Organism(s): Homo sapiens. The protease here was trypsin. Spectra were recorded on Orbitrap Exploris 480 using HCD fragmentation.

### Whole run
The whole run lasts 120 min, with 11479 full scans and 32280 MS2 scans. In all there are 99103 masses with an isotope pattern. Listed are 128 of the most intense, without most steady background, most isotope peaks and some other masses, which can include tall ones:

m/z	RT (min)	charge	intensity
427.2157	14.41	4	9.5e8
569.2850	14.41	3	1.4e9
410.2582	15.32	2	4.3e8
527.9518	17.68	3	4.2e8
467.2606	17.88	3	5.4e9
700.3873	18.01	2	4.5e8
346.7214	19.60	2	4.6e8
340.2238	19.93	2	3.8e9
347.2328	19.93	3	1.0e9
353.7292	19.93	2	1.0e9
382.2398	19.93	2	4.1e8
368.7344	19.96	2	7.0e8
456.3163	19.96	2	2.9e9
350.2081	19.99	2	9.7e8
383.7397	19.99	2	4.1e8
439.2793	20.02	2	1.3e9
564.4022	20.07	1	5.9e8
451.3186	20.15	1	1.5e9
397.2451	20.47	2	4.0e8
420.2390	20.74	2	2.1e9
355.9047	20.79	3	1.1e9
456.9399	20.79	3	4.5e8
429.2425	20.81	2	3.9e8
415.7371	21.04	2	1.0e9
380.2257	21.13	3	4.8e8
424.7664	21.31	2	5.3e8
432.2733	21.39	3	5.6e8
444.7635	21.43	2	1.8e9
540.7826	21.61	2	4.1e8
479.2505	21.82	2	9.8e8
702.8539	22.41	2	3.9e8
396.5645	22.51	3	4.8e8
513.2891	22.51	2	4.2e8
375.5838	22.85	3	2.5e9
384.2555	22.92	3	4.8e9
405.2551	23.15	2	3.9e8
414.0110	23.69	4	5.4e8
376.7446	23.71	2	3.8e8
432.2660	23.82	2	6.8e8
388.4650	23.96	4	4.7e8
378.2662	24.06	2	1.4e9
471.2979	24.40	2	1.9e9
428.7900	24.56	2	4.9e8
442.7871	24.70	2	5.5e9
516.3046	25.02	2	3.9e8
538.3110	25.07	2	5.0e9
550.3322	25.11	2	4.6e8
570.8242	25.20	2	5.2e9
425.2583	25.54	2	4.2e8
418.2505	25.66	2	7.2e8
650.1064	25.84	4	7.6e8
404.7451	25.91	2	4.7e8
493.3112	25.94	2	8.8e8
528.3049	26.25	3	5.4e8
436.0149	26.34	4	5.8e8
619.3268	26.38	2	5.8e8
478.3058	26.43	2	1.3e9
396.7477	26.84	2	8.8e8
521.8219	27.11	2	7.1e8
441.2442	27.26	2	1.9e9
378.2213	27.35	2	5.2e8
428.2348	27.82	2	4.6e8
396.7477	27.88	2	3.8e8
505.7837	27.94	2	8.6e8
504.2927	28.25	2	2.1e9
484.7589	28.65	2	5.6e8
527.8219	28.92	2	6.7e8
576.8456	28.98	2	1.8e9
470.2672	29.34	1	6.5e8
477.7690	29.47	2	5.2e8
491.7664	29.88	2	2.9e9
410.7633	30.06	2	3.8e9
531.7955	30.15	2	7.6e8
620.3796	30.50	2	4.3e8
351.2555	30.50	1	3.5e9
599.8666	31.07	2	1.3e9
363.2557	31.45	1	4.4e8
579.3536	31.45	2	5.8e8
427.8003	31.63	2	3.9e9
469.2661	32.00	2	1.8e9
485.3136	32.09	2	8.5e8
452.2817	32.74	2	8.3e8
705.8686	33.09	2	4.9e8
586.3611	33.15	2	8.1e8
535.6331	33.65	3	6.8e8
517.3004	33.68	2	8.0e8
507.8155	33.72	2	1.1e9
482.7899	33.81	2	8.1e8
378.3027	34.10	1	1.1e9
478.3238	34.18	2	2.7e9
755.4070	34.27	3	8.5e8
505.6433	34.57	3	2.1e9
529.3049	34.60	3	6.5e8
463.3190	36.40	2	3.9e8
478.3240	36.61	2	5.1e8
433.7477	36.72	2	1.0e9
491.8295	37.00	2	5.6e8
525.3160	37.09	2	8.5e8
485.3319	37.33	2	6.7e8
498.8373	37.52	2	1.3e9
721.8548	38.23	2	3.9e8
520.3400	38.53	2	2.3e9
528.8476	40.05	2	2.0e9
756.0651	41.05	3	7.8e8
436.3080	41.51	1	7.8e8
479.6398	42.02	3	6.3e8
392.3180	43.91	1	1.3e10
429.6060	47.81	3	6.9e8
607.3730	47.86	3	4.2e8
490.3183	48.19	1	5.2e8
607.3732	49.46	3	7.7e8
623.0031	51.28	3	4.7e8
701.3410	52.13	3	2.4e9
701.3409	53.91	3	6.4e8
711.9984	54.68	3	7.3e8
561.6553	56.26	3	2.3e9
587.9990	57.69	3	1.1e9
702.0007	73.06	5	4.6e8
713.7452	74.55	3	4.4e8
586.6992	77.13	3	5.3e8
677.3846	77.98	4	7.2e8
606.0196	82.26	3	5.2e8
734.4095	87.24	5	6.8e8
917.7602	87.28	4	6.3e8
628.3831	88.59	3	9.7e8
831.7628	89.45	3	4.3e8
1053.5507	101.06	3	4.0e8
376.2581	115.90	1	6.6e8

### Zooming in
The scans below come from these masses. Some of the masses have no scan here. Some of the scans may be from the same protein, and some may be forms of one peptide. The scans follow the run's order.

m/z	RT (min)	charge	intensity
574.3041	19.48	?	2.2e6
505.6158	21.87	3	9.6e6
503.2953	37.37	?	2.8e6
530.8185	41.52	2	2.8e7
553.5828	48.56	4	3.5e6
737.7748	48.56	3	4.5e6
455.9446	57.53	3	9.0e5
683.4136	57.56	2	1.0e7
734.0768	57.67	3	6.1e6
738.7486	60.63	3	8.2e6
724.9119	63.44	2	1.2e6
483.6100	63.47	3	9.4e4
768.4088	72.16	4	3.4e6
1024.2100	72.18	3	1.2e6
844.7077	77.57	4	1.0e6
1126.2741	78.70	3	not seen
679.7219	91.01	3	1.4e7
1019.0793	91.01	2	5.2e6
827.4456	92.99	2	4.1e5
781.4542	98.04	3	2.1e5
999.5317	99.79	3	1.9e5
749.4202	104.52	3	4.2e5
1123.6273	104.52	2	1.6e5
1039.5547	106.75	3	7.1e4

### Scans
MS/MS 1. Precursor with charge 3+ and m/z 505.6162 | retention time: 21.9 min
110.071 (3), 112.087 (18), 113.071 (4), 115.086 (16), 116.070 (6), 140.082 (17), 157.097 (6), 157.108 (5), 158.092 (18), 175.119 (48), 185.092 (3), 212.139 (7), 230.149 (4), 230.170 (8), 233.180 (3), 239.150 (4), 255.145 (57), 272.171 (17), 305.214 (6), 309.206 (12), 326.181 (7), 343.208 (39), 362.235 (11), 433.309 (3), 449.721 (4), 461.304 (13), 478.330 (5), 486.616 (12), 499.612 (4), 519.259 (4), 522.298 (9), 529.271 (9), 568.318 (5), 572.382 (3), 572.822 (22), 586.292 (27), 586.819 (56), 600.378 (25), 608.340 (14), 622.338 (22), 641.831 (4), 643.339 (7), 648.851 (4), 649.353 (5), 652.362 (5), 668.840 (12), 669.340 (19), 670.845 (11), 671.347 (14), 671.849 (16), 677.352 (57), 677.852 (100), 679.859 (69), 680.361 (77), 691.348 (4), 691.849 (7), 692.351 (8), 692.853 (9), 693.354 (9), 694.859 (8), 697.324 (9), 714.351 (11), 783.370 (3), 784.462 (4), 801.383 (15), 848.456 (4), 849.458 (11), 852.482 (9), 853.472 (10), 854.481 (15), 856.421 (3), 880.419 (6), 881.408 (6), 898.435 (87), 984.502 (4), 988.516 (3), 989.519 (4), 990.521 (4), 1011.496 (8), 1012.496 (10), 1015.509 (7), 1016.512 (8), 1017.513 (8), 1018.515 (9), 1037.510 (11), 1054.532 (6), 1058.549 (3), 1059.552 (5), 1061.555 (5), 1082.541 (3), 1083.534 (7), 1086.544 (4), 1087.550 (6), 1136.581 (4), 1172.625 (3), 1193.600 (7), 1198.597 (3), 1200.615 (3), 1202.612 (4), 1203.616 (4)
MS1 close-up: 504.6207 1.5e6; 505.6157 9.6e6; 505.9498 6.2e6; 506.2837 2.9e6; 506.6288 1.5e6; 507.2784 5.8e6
Potential peptides:
1) [TMTpro]-GVRPSQGGEAPR: very strong, 99%
Assigned peaks:
m/z 112.087: imm R-NH3
m/z 157.097: int(PS-CO)
m/z 157.108: y1-H2O
m/z 158.092: y1-NH3
m/z 175.119: y1
m/z 185.092: int(PS)
m/z 255.145: y2-NH3
m/z 272.171: y2
m/z 305.214: cleaved tag
m/z 309.206: b3^2+
m/z 326.181: y3-NH3
m/z 343.208: y3
m/z 362.235: b1
m/z 433.309: a2
m/z 449.721: y9^2+
m/z 461.304: b2
m/z 499.612: precursor-H2O^3+
m/z 519.259: y10-NH3^2+
m/z 522.298: b8^2+
m/z 529.271: y5
m/z 586.292: y6
m/z 586.819: b9^2+
m/z 600.378: b3-NH3
m/z 622.338: b10^2+
m/z 697.324: y7-NH3
m/z 714.351: y7
m/z 783.370: y8-H2O
m/z 784.462: b5-NH3
m/z 801.383: y8
m/z 880.419: y9-H2O
m/z 881.408: y9-NH3
m/z 898.435: y9
m/z 1037.510: y10-NH3
m/z 1054.532: y10
m/z 1136.581: y11-NH3
m/z 1172.625: b9

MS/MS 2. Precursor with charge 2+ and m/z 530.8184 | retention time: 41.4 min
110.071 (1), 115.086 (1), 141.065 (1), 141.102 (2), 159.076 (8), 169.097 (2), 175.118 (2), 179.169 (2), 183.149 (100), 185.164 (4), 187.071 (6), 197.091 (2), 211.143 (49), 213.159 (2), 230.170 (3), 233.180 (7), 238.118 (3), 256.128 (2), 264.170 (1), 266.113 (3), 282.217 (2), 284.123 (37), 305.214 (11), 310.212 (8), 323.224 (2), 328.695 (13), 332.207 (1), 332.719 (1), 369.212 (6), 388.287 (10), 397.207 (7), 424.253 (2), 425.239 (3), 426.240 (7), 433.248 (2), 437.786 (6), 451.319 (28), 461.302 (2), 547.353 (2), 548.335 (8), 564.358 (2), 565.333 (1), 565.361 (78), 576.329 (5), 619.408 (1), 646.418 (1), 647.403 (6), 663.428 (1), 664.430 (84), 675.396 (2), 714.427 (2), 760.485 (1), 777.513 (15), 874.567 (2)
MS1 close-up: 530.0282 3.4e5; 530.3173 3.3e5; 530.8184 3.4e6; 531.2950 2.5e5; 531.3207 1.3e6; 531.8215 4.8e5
Potential peptides:
1) DAPIVNK[TMTpro]: very strong, 98%
Assigned peaks:
m/z 141.102: int(AP-CO)
m/z 159.076: a2
m/z 169.097: int(AP)
m/z 183.149: int(PI-CO)
m/z 185.164: int(IV-CO)
m/z 187.071: b2
m/z 211.143: int(PI)
m/z 213.159: int(IV)
m/z 256.128: a3
m/z 266.113: b3-H2O
m/z 284.123: b3
m/z 305.214: cleaved tag
m/z 310.212: int(PIV)
m/z 369.212: a4
m/z 397.207: b4
m/z 424.253: int(PIVN)
m/z 437.786: y5^2+
m/z 451.319: y1
m/z 547.353: y2-H2O
m/z 548.335: y2-NH3
m/z 565.361: y2
m/z 646.418: y3-H2O
m/z 647.403: y3-NH3
m/z 664.430: y3
m/z 760.485: y4-NH3
m/z 777.513: y4
m/z 874.567: y5

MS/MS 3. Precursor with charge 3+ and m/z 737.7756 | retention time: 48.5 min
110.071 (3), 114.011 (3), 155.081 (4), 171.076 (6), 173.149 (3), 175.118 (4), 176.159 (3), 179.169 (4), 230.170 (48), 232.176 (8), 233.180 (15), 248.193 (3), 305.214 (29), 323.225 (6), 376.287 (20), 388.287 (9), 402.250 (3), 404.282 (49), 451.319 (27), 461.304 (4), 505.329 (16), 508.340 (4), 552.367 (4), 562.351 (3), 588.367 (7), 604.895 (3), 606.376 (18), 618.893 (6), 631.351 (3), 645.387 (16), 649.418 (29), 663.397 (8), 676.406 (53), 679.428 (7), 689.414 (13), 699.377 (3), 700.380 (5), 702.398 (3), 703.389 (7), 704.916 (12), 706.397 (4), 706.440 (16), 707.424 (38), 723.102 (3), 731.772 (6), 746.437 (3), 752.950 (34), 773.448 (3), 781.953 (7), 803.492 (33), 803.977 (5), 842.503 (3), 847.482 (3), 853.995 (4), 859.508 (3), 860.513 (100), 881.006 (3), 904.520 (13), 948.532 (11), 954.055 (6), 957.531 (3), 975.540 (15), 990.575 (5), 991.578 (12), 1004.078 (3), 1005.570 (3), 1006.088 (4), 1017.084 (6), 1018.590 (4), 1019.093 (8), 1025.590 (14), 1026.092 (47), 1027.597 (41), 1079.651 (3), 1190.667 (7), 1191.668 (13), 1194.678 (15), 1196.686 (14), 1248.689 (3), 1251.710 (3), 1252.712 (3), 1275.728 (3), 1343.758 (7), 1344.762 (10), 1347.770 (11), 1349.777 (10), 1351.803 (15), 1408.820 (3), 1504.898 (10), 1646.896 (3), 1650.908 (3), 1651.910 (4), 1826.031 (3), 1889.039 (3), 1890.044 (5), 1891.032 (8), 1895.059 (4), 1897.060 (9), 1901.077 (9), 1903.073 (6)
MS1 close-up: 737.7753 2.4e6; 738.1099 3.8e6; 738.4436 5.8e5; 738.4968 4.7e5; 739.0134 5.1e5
Potential peptides:
1) [TMTpro]-VTTTPK[TMTpro]N[Deamidated]GPGPTK[TMTpro]: very strong, 99%
Assigned peaks:
m/z 155.081: int(GP)
m/z 305.214: cleaved tag
m/z 376.287: a1
m/z 402.250: y5^2+
m/z 404.282: b1
m/z 451.319: y1
m/z 505.329: b2
m/z 552.367: y2
m/z 588.367: b3-H2O
m/z 606.376: b3
m/z 618.893: b6^2+
m/z 645.387: int(PK[TMTpro]N[Deamidated])
m/z 649.418: y3
m/z 676.406: b7^2+
m/z 679.428: a4
m/z 689.414: b4-H2O
m/z 704.916: b8^2+
m/z 706.440: y4
m/z 707.424: b4
m/z 731.772: precursor-H2O^3+
m/z 746.437: int(TPK[TMTpro]N[Deamidated])
m/z 752.950: y9^2+
m/z 781.953: b10^2+
m/z 803.492: y5
m/z 842.503: y6-H2O
m/z 853.995: y11^2+
m/z 860.513: y6
m/z 881.006: b12^2+
m/z 904.520: y12^2+
m/z 957.531: y7-H2O
m/z 975.540: y7
m/z 1351.803: b7
m/z 1408.820: b8
m/z 1504.898: y9

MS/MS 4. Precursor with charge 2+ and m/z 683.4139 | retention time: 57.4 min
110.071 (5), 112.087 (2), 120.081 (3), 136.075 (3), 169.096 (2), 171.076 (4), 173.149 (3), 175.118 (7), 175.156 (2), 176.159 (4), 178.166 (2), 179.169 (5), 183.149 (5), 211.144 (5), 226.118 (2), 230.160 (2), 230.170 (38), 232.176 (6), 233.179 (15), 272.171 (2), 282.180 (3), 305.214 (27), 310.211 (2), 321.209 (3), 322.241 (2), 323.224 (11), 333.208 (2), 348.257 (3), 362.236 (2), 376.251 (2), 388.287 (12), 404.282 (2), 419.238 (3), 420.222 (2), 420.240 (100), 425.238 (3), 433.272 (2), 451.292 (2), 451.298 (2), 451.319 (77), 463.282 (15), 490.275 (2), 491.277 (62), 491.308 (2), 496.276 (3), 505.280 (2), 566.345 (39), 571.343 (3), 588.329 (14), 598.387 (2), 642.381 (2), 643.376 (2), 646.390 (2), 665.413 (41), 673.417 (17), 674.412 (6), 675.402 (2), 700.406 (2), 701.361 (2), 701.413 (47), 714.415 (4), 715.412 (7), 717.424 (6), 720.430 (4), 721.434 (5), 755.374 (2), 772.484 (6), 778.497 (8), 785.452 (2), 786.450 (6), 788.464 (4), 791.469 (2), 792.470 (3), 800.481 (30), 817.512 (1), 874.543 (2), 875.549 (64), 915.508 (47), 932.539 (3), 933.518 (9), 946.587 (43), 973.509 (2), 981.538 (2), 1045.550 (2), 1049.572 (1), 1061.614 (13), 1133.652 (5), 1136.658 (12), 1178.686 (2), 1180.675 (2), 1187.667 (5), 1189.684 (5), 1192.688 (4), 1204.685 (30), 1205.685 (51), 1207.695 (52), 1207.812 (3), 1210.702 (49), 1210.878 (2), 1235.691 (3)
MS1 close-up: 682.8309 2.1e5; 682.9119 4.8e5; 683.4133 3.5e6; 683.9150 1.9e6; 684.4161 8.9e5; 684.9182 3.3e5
Potential peptides:
1) [TMTpro]-DAPIVN[Deamidated]K[TMTpro]: very strong, 99%
Assigned peaks:
m/z 169.096: int(AP)
m/z 183.149: int(PI-CO)
m/z 211.144: int(PI)
m/z 282.180: int(API)
m/z 305.214: cleaved tag
m/z 310.211: int(PIV)
m/z 420.240: b1
m/z 425.238: int(PIVN[Deamidated])
m/z 451.319: y1
m/z 463.282: a2
m/z 491.277: b2
m/z 566.345: y2
m/z 588.329: b3
m/z 665.413: y3
m/z 673.417: a4
m/z 674.412: precursor-H2O^2+
m/z 701.413: b4
m/z 772.484: a5
m/z 778.497: y4
m/z 800.481: b5
m/z 875.549: y5
m/z 915.508: b6
m/z 946.587: y6

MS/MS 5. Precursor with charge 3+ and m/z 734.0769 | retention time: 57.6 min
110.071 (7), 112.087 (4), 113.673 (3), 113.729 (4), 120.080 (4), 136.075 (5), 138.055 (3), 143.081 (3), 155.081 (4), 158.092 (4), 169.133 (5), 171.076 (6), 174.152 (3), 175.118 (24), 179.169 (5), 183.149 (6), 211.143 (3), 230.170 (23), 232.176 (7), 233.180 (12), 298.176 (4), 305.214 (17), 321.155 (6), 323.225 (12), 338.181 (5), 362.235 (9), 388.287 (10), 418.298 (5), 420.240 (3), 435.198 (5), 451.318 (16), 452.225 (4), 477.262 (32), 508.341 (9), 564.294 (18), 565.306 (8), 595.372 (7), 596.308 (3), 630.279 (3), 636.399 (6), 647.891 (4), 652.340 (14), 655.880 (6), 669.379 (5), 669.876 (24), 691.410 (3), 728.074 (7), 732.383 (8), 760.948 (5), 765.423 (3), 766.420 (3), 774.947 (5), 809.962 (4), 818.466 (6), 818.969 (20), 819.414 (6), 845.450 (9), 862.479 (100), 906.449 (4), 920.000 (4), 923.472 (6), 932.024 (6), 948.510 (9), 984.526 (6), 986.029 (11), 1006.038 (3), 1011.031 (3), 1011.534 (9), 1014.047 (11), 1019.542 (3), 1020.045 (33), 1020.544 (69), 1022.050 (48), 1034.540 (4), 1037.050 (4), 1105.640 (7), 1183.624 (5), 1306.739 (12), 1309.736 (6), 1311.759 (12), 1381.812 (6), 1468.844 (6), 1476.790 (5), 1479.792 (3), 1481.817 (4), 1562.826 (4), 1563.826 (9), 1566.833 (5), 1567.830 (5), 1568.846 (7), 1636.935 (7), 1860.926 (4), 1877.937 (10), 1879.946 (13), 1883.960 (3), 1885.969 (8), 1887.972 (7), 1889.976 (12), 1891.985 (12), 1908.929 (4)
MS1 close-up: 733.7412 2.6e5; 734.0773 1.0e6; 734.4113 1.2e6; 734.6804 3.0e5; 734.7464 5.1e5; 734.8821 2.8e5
Potential peptides:
1) [TMTpro]-GDSPASSK[TMTpro]PISINYR: very strong, 99%
Assigned peaks:
m/z 112.087: imm R-NH3
m/z 136.075: imm Y
m/z 158.092: y1-NH3
m/z 175.118: y1
m/z 298.176: int(PIS)
m/z 305.214: cleaved tag
m/z 321.155: y2-NH3
m/z 338.181: y2
m/z 362.235: b1
m/z 435.198: y3-NH3
m/z 452.225: y3
m/z 477.262: b2
m/z 564.294: b3
m/z 565.306: y4
m/z 647.891: y8^2+
m/z 652.340: y5
m/z 669.876: b8^2+
m/z 691.410: y9^2+
m/z 728.074: precursor-H2O^3+
m/z 732.383: b5
m/z 765.423: y6
m/z 774.947: b10^2+
m/z 818.466: b11^2+
m/z 818.969: y12^2+
m/z 819.414: b6
m/z 845.450: y7-NH3
m/z 862.479: y7
m/z 906.449: b7
m/z 920.000: y14^2+
m/z 932.024: b13^2+
m/z 1381.812: y9
m/z 1468.844: y10
m/z 1636.935: y12

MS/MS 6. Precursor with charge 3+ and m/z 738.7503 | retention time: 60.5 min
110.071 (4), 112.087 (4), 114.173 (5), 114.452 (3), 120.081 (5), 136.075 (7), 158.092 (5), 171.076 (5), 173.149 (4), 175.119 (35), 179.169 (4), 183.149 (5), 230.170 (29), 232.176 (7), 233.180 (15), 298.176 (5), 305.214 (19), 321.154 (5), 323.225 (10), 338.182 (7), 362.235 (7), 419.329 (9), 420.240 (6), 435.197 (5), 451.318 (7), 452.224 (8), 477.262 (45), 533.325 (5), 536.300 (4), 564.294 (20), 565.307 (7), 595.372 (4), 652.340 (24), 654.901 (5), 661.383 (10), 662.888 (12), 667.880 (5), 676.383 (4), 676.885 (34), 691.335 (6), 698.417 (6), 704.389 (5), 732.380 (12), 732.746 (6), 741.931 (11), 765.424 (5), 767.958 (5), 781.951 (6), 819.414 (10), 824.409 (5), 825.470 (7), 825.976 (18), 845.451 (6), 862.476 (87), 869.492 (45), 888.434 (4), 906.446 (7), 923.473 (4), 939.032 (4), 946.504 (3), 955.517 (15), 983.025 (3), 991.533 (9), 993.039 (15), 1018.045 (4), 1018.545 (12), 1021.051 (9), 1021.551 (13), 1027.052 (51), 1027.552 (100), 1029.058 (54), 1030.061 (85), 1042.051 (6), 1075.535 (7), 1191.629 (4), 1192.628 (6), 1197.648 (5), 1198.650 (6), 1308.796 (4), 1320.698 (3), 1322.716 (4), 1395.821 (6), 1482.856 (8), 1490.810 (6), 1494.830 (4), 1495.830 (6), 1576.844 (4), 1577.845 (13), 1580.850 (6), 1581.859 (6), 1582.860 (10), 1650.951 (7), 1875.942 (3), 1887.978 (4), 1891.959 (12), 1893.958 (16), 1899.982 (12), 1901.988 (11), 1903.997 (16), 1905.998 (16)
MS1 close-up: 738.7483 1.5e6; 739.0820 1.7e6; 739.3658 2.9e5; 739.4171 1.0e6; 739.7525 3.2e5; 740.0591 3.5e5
Potential peptides: unidentified

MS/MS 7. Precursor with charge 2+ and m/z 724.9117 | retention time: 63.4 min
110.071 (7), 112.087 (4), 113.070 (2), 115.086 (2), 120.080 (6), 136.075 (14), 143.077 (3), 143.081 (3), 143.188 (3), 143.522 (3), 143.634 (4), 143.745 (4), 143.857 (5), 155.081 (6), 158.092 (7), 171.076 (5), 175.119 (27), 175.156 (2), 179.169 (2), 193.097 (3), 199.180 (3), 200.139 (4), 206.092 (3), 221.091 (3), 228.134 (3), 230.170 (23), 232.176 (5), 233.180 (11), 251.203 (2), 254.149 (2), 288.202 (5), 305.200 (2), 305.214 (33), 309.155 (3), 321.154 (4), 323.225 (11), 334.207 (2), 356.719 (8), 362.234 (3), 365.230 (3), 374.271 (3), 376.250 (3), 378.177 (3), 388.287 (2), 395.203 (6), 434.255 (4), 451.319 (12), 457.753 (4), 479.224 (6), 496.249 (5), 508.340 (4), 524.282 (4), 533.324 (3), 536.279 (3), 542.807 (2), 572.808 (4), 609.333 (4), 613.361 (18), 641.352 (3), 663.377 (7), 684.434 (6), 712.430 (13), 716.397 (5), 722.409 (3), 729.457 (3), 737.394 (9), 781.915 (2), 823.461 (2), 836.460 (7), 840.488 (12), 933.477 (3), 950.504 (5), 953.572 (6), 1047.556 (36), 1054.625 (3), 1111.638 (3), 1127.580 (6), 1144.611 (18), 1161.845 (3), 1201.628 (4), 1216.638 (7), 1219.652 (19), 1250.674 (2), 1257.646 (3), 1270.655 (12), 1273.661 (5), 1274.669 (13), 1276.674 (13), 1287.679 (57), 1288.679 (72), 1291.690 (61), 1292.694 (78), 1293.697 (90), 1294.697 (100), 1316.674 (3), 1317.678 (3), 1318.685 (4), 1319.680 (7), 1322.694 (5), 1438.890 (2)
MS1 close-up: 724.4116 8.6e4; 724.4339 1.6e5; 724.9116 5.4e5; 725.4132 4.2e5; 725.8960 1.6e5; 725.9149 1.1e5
Potential peptides:
1) [TMTpro]-PPNVQLTGYR: very strong, 99%
Assigned peaks:
m/z 112.087: imm R-NH3
m/z 136.075: imm Y
m/z 158.092: y1-NH3
m/z 175.119: y1
m/z 305.214: cleaved tag
m/z 321.154: y2-NH3
m/z 374.271: a1
m/z 378.177: y3-NH3
m/z 395.203: y3
m/z 479.224: y4-NH3
m/z 496.249: y4
m/z 524.282: y9^2+
m/z 609.333: y5
m/z 613.361: b3
m/z 684.434: a4
m/z 712.430: b4
m/z 716.397: precursor-NH3^2+
m/z 737.394: y6
m/z 823.461: b5-NH3
m/z 836.460: y7
m/z 840.488: b5
m/z 933.477: y8-NH3
m/z 950.504: y8
m/z 953.572: b6
m/z 1047.556: y9
m/z 1054.625: b7
m/z 1111.638: b8

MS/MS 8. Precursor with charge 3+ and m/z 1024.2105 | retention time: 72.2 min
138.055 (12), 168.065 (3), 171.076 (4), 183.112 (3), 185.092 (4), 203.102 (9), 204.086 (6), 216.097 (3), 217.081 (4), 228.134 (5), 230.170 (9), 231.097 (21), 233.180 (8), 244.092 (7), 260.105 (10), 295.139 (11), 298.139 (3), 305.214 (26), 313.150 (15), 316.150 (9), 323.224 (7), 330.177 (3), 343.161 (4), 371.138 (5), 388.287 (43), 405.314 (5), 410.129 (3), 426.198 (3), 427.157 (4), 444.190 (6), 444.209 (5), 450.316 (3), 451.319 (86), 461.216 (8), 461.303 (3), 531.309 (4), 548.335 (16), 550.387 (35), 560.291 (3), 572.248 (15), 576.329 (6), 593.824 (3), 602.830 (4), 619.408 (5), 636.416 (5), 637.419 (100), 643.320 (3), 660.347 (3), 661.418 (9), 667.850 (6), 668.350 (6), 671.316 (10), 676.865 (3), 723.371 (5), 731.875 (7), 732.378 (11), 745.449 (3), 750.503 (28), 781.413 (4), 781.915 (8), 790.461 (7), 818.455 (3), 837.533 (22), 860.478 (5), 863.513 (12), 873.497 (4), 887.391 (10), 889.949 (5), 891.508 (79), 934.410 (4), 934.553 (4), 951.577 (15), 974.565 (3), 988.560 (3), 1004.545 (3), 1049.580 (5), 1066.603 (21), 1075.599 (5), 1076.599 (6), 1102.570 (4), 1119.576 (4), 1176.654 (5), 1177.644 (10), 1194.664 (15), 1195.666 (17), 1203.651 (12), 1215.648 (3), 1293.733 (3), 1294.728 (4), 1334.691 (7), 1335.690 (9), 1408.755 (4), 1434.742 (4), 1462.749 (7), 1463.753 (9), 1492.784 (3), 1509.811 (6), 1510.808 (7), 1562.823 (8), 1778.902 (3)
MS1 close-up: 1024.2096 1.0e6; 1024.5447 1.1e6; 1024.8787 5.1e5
Potential peptides:
1) TEIDK[TMTpro]PSQMQVTDVQDNSISVK[TMTpro]: very strong, 99%
Assigned peaks:
m/z 185.092: int(PS)
m/z 203.102: a2
m/z 216.097: int(SQ)
m/z 217.081: int(TD)
m/z 228.134: int(QV)
m/z 231.097: b2
m/z 244.092: int(QD)
m/z 260.105: int(QM)
m/z 295.139: int(PSQ-H2O)
m/z 298.139: int(VTD-H2O)
m/z 305.214: cleaved tag
m/z 313.150: int(PSQ)
m/z 316.150: int(VTD)
m/z 343.161: int(DVQ)
m/z 444.190: int(PSQM)
m/z 444.209: int(QVTD)
m/z 451.319: y1
m/z 548.335: int(DK[TMTpro])
m/z 550.387: y2
m/z 572.248: int(PSQMQ)
m/z 619.408: y3-H2O
m/z 637.419: y3
m/z 661.418: int(IDK[TMTpro])
m/z 667.850: b9^2+
m/z 668.350: b9^2+ 13C
m/z 671.316: int(PSQMQV)
m/z 723.371: b10-NH3^2+
m/z 731.875: b10^2+
m/z 732.378: b10^2+ 13C
m/z 745.449: int(K[TMTpro]PSQ)
m/z 750.503: y4
m/z 781.413: b11^2+
m/z 781.915: b11^2+ 13C
m/z 790.461: int(EIDK[TMTpro])
m/z 837.533: y5
m/z 863.513: a5
m/z 873.497: b5-H2O
m/z 891.508: b5
m/z 934.553: y6-NH3
m/z 951.577: y6
m/z 988.560: b6
m/z 1049.580: y7-NH3
m/z 1066.603: y7
m/z 1075.599: b7
m/z 1076.599: b7 13C
m/z 1176.654: y8-H2O
m/z 1177.644: y8-NH3
m/z 1194.664: y8
m/z 1195.666: y8 13C
m/z 1203.651: b8
m/z 1293.733: y9
m/z 1294.728: y9 13C
m/z 1334.691: b9
m/z 1335.690: b9 13C
m/z 1408.755: y10
m/z 1462.749: b10
m/z 1463.753: b10 13C
m/z 1492.784: y11-NH3
m/z 1509.811: y11
m/z 1510.808: y11 13C

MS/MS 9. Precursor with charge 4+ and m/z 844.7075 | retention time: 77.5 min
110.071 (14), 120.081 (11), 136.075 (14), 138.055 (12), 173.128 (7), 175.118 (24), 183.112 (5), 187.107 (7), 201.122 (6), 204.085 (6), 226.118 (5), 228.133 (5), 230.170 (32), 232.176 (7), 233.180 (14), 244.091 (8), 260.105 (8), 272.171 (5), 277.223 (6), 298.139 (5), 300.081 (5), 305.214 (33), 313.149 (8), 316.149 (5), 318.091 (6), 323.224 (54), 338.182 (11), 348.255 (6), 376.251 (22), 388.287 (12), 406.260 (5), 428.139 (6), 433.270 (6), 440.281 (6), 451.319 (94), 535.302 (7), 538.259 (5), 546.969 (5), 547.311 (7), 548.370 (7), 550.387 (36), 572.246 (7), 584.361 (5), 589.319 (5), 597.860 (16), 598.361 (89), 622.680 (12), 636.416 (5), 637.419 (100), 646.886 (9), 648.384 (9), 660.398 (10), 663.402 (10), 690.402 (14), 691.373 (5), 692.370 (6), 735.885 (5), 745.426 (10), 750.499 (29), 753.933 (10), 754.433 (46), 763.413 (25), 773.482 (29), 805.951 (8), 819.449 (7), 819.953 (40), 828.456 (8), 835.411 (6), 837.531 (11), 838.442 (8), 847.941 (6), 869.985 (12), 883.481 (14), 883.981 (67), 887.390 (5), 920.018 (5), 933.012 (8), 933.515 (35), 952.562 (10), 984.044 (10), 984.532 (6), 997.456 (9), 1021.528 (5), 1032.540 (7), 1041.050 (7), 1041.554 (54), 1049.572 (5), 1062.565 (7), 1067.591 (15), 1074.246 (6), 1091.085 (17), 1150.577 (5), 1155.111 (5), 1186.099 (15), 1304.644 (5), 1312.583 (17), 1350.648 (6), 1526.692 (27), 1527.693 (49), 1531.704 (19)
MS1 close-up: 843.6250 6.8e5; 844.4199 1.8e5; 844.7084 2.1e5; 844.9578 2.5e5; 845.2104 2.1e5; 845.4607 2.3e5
Compared with scan 8, the neutral mass is about 305.19 Da heavier. Recurring here: scan 8's y1, y2, y3, y4 and y5.
Potential peptides:
1) [TMTpro]-TEIDK[TMTpro]PSQMQVTDVQDN[Deamidated]SISVK[TMTpro]: very strong, 98%
Assigned peaks:
m/z 173.128: int(VT-CO)
m/z 183.112: int(VT-H2O)
m/z 187.107: int(SV)
m/z 201.122: int(VT)
m/z 228.133: int(QV)
m/z 244.091: int(QD)
m/z 260.105: int(QM)
m/z 298.139: int(VTD-H2O)
m/z 300.081: int(DN[Deamidated]S-H2O)
m/z 305.214: cleaved tag
m/z 313.149: int(PSQ)
m/z 316.149: int(VTD)
m/z 318.091: int(DN[Deamidated]S)
m/z 406.260: b1
m/z 451.319: y1
m/z 535.302: b2
m/z 550.387: y2
m/z 572.246: int(PSQMQ)
m/z 589.319: y8-H2O^2+
m/z 598.361: b5^2+
m/z 637.419: y3
m/z 646.886: b6^2+
m/z 648.384: b3
m/z 690.402: b7^2+
m/z 745.426: b8-H2O^2+
m/z 750.499: y4
m/z 754.433: b8^2+
m/z 763.413: b4
m/z 819.953: b9^2+
m/z 837.531: y5
m/z 883.981: b10^2+
m/z 933.515: b11^2+
m/z 952.562: y6
m/z 984.044: b12^2+
m/z 1032.540: b13-H2O^2+
m/z 1041.554: b13^2+
m/z 1049.572: y7-H2O
m/z 1067.591: y7
m/z 1091.085: b14^2+
m/z 1155.111: b15^2+
m/z 1304.644: b18-H2O^2+

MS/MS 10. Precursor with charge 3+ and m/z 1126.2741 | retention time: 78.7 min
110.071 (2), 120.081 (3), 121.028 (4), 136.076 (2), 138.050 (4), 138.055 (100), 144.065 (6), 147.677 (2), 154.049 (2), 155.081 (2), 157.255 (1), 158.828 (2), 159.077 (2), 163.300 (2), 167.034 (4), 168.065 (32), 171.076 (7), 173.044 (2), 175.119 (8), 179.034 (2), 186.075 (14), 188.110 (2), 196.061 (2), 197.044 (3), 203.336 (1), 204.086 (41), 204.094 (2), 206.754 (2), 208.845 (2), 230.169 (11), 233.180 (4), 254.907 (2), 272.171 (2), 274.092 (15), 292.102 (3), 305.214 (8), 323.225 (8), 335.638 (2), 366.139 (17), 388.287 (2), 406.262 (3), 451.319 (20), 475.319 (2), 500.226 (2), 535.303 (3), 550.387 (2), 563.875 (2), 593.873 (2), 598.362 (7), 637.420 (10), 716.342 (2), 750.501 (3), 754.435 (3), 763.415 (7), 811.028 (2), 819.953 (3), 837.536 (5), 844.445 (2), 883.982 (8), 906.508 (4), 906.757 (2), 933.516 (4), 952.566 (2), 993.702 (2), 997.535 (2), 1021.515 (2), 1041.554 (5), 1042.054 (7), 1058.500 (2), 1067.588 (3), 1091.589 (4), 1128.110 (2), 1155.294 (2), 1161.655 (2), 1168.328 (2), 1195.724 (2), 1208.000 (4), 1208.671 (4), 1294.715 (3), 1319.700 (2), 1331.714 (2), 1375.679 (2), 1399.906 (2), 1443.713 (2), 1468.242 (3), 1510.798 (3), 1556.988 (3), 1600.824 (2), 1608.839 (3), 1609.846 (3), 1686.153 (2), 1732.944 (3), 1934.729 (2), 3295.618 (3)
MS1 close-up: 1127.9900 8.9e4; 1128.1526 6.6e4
Potential peptides:
1) [TMTpro]-TEIDK[TMTpro]PSQMQVTDVQDN[Deamidated]SISVK[TMTpro] at M+1: strong, 90%
Assigned peaks:
m/z 305.214: cleaved tag
m/z 406.262: b1
m/z 451.319: y1
m/z 535.303: b2
m/z 550.387: y2
m/z 598.362: b5^2+
m/z 637.420: y3
m/z 750.501: y4
m/z 754.435: b8^2+
m/z 763.415: b4
m/z 819.953: b9^2+
m/z 837.536: y5
m/z 883.982: b10^2+
m/z 933.516: b11^2+
m/z 952.566: y6
m/z 1041.554: b13^2+
m/z 1042.054: b13^2+ 13C
m/z 1067.588: y7
m/z 1195.724: b5
m/z 1294.715: y9
m/z 1510.798: y11
m/z 1609.846: y12

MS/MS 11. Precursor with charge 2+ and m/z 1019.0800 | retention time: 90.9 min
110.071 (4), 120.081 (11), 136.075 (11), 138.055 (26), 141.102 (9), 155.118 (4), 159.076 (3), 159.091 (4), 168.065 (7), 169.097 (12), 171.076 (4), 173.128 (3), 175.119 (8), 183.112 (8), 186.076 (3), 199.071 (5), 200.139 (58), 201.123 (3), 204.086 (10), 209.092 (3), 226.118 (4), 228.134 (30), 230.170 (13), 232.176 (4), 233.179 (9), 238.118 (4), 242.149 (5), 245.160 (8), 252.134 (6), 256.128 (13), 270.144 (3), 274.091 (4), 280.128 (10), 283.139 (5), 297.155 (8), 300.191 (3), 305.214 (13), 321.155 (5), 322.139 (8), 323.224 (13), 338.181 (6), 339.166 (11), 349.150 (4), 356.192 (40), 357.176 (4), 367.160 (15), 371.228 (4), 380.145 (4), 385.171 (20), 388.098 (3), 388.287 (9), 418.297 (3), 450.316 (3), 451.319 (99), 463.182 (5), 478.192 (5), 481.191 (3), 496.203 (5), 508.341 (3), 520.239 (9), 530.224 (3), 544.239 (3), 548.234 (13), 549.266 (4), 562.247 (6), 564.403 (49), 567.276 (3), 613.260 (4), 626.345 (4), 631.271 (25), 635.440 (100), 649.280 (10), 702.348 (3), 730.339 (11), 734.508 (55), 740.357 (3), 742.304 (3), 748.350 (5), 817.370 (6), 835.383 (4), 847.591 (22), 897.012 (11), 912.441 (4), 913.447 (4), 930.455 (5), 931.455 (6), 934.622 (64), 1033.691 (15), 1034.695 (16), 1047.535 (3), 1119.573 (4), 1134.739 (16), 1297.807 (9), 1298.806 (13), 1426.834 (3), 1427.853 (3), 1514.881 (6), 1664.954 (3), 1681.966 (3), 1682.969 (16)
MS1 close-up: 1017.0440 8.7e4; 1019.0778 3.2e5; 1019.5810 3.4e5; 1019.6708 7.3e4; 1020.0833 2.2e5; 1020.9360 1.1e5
Potential peptides:
1) NLQPASEYTVSLVAIK[TMTpro]: very strong, 99%
Assigned peaks:
m/z 136.075: imm Y
m/z 141.102: int(PA-CO)
m/z 159.076: int(AS)
m/z 169.097: int(PA)
m/z 173.128: int(TV-CO)
m/z 183.112: int(TV-H2O)
m/z 200.139: a2
m/z 201.123: int(TV)
m/z 226.118: int(QP)
m/z 228.134: b2
m/z 238.118: int(PAS-H2O)
m/z 242.149: int(LQ)
m/z 256.128: int(PAS)
m/z 297.155: int(QPA)
m/z 300.191: int(VSL)
m/z 305.214: cleaved tag
m/z 338.181: b3-H2O
m/z 339.166: b3-NH3
m/z 356.192: b3
m/z 371.228: int(SLVA)
m/z 380.145: int(SEY)
m/z 385.171: int(PASE)
m/z 451.319: y1
m/z 481.191: int(SEYT)
m/z 548.234: int(PASEY)
m/z 564.403: y2
m/z 635.440: y3
m/z 649.280: int(PASEYT)
m/z 734.508: y4
m/z 740.357: b7
m/z 847.591: y5
m/z 934.622: y6
m/z 1033.691: y7
m/z 1034.695: y7 13C
m/z 1134.739: y8
m/z 1297.807: y9
m/z 1298.806: y9 13C
m/z 1426.834: y10
m/z 1681.966: y13

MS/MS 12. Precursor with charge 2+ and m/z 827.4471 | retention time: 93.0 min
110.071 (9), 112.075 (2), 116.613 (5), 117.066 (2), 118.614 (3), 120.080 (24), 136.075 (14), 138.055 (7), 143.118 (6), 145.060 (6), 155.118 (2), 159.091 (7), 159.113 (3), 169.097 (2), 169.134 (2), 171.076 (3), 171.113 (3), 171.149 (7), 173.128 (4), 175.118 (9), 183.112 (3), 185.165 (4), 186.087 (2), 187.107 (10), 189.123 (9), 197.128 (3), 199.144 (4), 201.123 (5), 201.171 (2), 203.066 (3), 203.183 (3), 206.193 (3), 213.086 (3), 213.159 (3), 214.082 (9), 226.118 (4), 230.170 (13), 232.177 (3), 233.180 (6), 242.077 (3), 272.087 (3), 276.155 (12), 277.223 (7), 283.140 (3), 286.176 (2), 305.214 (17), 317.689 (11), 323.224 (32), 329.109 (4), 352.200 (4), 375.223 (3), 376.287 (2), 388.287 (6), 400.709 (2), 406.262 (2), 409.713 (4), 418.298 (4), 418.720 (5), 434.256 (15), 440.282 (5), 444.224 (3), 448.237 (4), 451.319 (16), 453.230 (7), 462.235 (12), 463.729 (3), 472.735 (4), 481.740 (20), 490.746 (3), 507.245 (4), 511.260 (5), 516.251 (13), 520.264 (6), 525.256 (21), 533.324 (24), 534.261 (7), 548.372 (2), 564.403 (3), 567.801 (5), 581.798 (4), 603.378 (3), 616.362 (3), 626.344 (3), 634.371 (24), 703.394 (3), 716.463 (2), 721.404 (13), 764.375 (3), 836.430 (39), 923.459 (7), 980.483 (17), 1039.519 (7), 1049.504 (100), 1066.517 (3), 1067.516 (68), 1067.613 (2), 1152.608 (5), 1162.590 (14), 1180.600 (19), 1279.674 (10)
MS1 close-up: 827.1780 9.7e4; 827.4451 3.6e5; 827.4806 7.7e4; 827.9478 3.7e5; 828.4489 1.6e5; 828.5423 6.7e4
Potential peptides:
1) [TMTpro]-EVTSDSGSIVVSGL: very strong, 99%
Assigned peaks:
m/z 117.066: int(SG-CO)
m/z 145.060: int(SG)
m/z 159.113: int(VS-CO)
m/z 169.097: int(VS-H2O)
m/z 171.113: y2-H2O
m/z 171.149: int(VV-CO)
m/z 173.128: int(VT-CO)
m/z 183.112: int(VT-H2O)
m/z 185.165: int(IV-CO)
m/z 187.107: int(VS)
m/z 189.123: y2
m/z 199.144: int(VV)
m/z 201.123: int(VT)
m/z 203.066: int(SD)
m/z 213.159: int(IV)
m/z 276.155: y3
m/z 286.176: int(VVS)
m/z 305.214: cleaved tag
m/z 375.223: y4
m/z 406.262: a1
m/z 434.256: b1
m/z 533.324: b2
m/z 616.362: b3-H2O
m/z 634.371: b3
m/z 703.394: b4-H2O
m/z 721.404: b4
m/z 836.430: b5
m/z 923.459: b6
m/z 980.483: b7
m/z 1039.519: a8
m/z 1049.504: b8-H2O
m/z 1067.516: b8
m/z 1152.608: a9
m/z 1162.590: b9-H2O
m/z 1180.600: b9
m/z 1279.674: b10

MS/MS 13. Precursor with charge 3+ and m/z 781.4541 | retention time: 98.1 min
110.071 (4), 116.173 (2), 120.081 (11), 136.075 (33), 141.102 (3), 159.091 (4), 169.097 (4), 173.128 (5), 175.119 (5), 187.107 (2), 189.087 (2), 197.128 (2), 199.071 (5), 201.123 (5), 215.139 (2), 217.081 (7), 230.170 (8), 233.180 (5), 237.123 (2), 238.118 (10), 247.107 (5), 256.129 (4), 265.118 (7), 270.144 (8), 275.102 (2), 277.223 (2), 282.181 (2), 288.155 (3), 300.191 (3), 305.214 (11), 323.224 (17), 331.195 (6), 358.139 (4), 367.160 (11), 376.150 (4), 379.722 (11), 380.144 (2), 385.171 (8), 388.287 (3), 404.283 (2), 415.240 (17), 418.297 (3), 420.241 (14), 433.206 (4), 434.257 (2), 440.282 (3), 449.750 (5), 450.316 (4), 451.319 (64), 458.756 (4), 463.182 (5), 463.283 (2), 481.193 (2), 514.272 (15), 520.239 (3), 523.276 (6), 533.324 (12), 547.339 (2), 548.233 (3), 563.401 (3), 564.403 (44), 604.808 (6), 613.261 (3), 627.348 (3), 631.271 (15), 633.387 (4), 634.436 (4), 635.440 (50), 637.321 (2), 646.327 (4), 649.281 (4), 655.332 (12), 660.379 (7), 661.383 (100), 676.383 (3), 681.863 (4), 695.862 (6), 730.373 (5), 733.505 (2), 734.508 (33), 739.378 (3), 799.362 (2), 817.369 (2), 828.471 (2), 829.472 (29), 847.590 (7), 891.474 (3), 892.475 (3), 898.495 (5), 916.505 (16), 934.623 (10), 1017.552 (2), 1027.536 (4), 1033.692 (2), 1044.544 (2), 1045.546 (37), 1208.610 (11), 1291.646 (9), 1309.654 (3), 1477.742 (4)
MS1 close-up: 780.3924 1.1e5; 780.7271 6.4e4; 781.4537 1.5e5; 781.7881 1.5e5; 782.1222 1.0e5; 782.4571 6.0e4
Relative to scan 11, this peptide measures about 305.20 Da heavier. Shared peaks include scan 11's y1, y2, y3, y4, y5, y6 and y7. Shifted by that mass: that scan's b2 to 533.324, b3 to 661.383, b7 to 1045.546.
Potential peptides:
1) [TMTpro]-N[Deamidated]LQPASEYTVSLVAIK[TMTpro]: very strong, 99%
Assigned peaks:
m/z 136.075: imm Y
m/z 141.102: int(PA-CO)
m/z 169.097: int(PA)
m/z 173.128: int(TV-CO)
m/z 187.107: int(VS)
m/z 189.087: int(SE-CO)
m/z 199.071: int(SE-H2O)
m/z 201.123: int(TV)
m/z 217.081: int(SE)
m/z 237.123: int(YT-CO)
m/z 238.118: int(PAS-H2O)
m/z 247.107: int(YT-H2O)
m/z 256.129: int(PAS)
m/z 265.118: int(YT)
m/z 270.144: int(TVS-H2O)
m/z 282.181: int(VSL-H2O)
m/z 288.155: int(TVS)
m/z 300.191: int(VSL)
m/z 305.214: cleaved tag
m/z 380.144: int(SEY)
m/z 385.171: int(PASE)
m/z 420.241: b1
m/z 451.319: y1
m/z 481.193: int(SEYT)
m/z 533.324: b2
m/z 548.233: int(PASEY)
m/z 564.403: y2
m/z 633.387: a3
m/z 635.440: y3
m/z 649.281: int(PASEYT)
m/z 661.383: b3
m/z 734.508: y4
m/z 829.472: b5
m/z 847.590: y5
m/z 898.495: b6-H2O
m/z 916.505: b6
m/z 934.623: y6
m/z 1017.552: a7
m/z 1027.536: b7-H2O
m/z 1033.692: y7
m/z 1045.546: b7
m/z 1208.610: b8
m/z 1291.646: b9-H2O
m/z 1309.654: b9
m/z 1477.742: b11-H2O

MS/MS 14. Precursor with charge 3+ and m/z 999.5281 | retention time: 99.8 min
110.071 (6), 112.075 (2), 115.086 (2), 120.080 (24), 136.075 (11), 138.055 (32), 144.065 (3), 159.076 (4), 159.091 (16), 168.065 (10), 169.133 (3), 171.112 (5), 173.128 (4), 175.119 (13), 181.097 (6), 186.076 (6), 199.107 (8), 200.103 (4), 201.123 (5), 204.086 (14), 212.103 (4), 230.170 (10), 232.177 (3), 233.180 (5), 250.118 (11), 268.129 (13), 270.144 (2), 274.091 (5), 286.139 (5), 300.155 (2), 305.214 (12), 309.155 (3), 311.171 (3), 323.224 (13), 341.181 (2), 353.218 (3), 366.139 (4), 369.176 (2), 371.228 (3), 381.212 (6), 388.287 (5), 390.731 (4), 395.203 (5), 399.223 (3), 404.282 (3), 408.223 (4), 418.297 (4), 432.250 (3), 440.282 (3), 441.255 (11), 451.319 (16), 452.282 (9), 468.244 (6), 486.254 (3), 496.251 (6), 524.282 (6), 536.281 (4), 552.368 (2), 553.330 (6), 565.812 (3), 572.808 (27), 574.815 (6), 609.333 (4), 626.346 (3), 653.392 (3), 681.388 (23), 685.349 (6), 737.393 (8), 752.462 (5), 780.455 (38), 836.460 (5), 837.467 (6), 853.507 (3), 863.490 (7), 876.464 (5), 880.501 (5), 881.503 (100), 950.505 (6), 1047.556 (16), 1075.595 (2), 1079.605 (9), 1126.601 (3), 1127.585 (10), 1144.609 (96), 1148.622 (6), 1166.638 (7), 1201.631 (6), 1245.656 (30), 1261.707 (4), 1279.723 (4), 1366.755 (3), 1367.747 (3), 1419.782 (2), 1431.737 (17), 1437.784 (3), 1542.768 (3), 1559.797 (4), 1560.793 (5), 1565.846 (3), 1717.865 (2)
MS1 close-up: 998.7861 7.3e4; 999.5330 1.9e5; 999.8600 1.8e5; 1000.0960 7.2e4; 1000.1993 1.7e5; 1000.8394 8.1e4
Compared with scan 7, this peptide measures about 1547.75 Da heavier. The peaks in common include that scan's y3, y4, y5, y6, y7, y8, y9 and y9^2+.
Potential peptides:
1) [TMTpro]-FTQVTPTSLSAQWTPPNVQLTGYR: very strong, 99%
Assigned peaks:
m/z 120.080: imm F
m/z 136.075: imm Y
m/z 159.076: int(SA)
m/z 159.091: imm W
m/z 171.112: int(TP-CO)
m/z 173.128: int(VT-CO)
m/z 175.119: y1
m/z 181.097: int(TP-H2O)
m/z 199.107: int(TP)
m/z 200.103: int(AQ)
m/z 201.123: int(VT)
m/z 212.103: int(PN)
m/z 268.129: int(PTS-H2O)
m/z 286.139: int(PTS)
m/z 300.155: int(TPT)
m/z 305.214: cleaved tag
m/z 309.155: int(PPN)
m/z 311.171: int(PNV)
m/z 395.203: y3
m/z 399.223: int(VTPT)
m/z 408.223: int(PPNV)
m/z 452.282: b1
m/z 486.254: int(PTSLS)
m/z 496.251: y4
m/z 524.282: y9^2+
m/z 536.281: int(PPNVQ)
m/z 553.330: b2
m/z 572.808: y10^2+
m/z 609.333: y5
m/z 653.392: a3
m/z 681.388: b3
m/z 737.393: y6
m/z 752.462: a4
m/z 780.455: b4
m/z 836.460: y7
m/z 853.507: a5
m/z 863.490: b5-H2O
m/z 881.503: b5
m/z 950.505: y8
m/z 1047.556: y9
m/z 1079.605: b7
m/z 1126.601: y10-H2O
m/z 1127.585: y10-NH3
m/z 1144.609: y10
m/z 1148.622: b8-H2O
m/z 1166.638: b8
m/z 1245.656: y11
m/z 1261.707: b9-H2O
m/z 1279.723: b9
m/z 1366.755: b10
m/z 1367.747: b10 13C
m/z 1419.782: b11-H2O
m/z 1431.737: y12
m/z 1437.784: b11
m/z 1542.768: y13-NH3
m/z 1559.797: y13
m/z 1560.793: y13 13C
m/z 1565.846: b12
m/z 1717.865: y15

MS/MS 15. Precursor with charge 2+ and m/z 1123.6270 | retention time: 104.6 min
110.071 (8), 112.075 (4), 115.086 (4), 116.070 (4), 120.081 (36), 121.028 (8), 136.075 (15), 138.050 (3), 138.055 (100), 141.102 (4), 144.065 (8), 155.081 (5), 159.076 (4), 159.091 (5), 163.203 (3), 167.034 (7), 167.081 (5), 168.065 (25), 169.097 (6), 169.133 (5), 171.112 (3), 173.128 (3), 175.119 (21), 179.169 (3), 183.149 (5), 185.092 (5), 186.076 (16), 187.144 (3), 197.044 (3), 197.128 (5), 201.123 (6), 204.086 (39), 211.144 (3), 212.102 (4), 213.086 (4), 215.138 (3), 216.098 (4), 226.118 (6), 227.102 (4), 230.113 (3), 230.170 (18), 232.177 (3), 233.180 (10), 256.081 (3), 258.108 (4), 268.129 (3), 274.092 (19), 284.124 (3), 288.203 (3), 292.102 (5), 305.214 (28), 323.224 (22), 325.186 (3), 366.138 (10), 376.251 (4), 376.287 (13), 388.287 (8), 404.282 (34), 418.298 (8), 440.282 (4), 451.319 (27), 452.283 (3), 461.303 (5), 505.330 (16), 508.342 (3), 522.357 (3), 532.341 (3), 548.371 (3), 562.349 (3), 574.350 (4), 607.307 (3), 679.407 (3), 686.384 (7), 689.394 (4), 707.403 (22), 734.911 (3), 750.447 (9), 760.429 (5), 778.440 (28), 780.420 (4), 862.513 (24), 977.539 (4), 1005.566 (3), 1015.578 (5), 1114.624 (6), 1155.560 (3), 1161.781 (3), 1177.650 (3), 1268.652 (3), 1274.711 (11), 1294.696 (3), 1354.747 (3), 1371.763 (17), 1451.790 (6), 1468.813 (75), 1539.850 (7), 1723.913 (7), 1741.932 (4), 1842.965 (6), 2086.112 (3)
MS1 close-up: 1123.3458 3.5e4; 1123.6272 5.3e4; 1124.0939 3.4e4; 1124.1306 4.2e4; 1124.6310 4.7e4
Potential peptides:
1) [TMTpro]-VTW[Oxidation]APPPSIDLTNFLVR: strong, 90%
Assigned peaks:
m/z 120.081: imm F
m/z 159.091: imm W
m/z 175.119: y1
m/z 305.214: cleaved tag
m/z 376.287: a1
m/z 404.282: b1
m/z 505.330: b2
m/z 607.307: int(PPPSID)
m/z 679.407: a3
m/z 686.384: y12^2+
m/z 689.394: b3-H2O
m/z 707.403: b3
m/z 734.911: y13^2+
m/z 750.447: a4
m/z 760.429: b4-H2O
m/z 778.440: b4
m/z 862.513: y7
m/z 977.539: y8
m/z 1114.624: precursor-H2O^2+
m/z 1177.650: y10
m/z 1274.711: y11
m/z 1371.763: y12
m/z 1451.790: y13-NH3
m/z 1468.813: y13
m/z 1539.850: y14
m/z 1723.913: y15-H2O
m/z 1741.932: y15
m/z 1842.965: y16

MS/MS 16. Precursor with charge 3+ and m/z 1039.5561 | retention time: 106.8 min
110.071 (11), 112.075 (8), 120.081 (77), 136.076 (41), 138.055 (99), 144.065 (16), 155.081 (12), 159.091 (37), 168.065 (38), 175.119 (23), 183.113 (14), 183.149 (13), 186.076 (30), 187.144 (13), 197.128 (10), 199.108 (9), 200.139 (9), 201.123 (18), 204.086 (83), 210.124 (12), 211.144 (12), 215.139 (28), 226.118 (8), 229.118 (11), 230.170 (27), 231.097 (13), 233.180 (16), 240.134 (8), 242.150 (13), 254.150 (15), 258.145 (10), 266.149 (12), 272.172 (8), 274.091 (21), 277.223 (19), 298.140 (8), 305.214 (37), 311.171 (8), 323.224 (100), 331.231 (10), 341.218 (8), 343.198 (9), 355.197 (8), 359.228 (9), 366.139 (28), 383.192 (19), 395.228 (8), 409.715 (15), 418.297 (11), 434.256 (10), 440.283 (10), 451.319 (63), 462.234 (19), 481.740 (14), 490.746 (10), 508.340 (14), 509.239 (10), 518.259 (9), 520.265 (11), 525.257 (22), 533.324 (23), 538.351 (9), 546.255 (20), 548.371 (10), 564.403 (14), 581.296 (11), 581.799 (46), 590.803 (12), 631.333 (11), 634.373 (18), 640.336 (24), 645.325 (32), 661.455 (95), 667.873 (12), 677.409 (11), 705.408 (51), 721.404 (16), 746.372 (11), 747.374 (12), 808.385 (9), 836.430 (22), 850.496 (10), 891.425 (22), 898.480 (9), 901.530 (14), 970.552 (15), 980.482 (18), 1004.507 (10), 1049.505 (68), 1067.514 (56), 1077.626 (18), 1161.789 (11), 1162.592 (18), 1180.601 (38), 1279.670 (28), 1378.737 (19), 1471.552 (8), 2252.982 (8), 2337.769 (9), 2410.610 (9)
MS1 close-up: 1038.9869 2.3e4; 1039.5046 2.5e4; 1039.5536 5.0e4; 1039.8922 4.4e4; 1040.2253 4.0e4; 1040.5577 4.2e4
Against scan 12, this peptide measures about 1462.77 Da heavier. Recurring here: that scan's b2, b3, b4, b5, b7, b8, b9 and b10.
Potential peptides:
1) [TMTpro]-EVTSDSGSIVVSGLTPGVEYVYTIQVL: strong, 90%
Assigned peaks:
m/z 136.076: imm Y
m/z 305.214: cleaved tag
m/z 341.218: y3-H2O
m/z 359.228: y3
m/z 434.256: b1
m/z 533.324: b2
m/z 634.373: b3
m/z 721.404: b4
m/z 836.430: b5
m/z 980.482: b7
m/z 1049.505: b8-H2O
m/z 1067.514: b8
m/z 1162.592: b9-H2O
m/z 1180.601: b9
m/z 1279.670: b10
m/z 1378.737: b11

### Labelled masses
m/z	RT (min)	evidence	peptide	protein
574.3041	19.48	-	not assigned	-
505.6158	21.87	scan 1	[TMTpro]-GVRPSQGGEAPR	FN1
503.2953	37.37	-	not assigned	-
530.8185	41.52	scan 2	DAPIVNK[TMTpro]	FN1
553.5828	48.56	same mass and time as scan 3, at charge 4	[TMTpro]-VTTTPK[TMTpro]N[Deamidated]GPGPTK[TMTpro]	FN1
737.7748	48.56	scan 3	[TMTpro]-VTTTPK[TMTpro]N[Deamidated]GPGPTK[TMTpro]	FN1
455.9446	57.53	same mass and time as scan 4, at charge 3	[TMTpro]-DAPIVN[Deamidated]K[TMTpro]	FN1
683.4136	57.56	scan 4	[TMTpro]-DAPIVN[Deamidated]K[TMTpro]	FN1
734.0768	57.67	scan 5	[TMTpro]-GDSPASSK[TMTpro]PISINYR	FN1
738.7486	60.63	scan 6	not assigned	-
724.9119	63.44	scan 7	[TMTpro]-PPNVQLTGYR	FN1
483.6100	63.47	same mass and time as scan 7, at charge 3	[TMTpro]-PPNVQLTGYR	FN1
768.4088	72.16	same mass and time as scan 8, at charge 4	TEIDK[TMTpro]PSQMQVTDVQDNSISVK[TMTpro]	FN1
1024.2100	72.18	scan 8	TEIDK[TMTpro]PSQMQVTDVQDNSISVK[TMTpro]	FN1
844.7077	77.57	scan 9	[TMTpro]-TEIDK[TMTpro]PSQMQVTDVQDN[Deamidated]SISVK[TMTpro]	FN1
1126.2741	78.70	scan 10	[TMTpro]-TEIDK[TMTpro]PSQMQVTDVQDN[Deamidated]SISVK[TMTpro] at M+1	FN1
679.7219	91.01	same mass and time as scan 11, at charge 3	NLQPASEYTVSLVAIK[TMTpro]	FN1
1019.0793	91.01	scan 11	NLQPASEYTVSLVAIK[TMTpro]	FN1
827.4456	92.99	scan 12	[TMTpro]-EVTSDSGSIVVSGL	FN1
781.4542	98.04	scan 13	[TMTpro]-N[Deamidated]LQPASEYTVSLVAIK[TMTpro]	FN1
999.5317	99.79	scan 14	[TMTpro]-FTQVTPTSLSAQWTPPNVQLTGYR	FN1
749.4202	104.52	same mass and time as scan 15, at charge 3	[TMTpro]-VTW[Oxidation]APPPSIDLTNFLVR	FN1
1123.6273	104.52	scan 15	[TMTpro]-VTW[Oxidation]APPPSIDLTNFLVR	FN1
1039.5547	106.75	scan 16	[TMTpro]-EVTSDSGSIVVSGLTPGVEYVYTIQVL	FN1

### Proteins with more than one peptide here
- Scans 1, 2, 3, 4, 5, 7, 8, 9, 10, 11, 12, 13, 14, 15 and 16: 11 peptides of Fibronectin (FN1, P02751). These scans cover residues 1055-1070, 1118-1156, 1163-1169, 1376-1392, 1616-1652, 1665-1677 and 1821-1844 of its 2477 residues.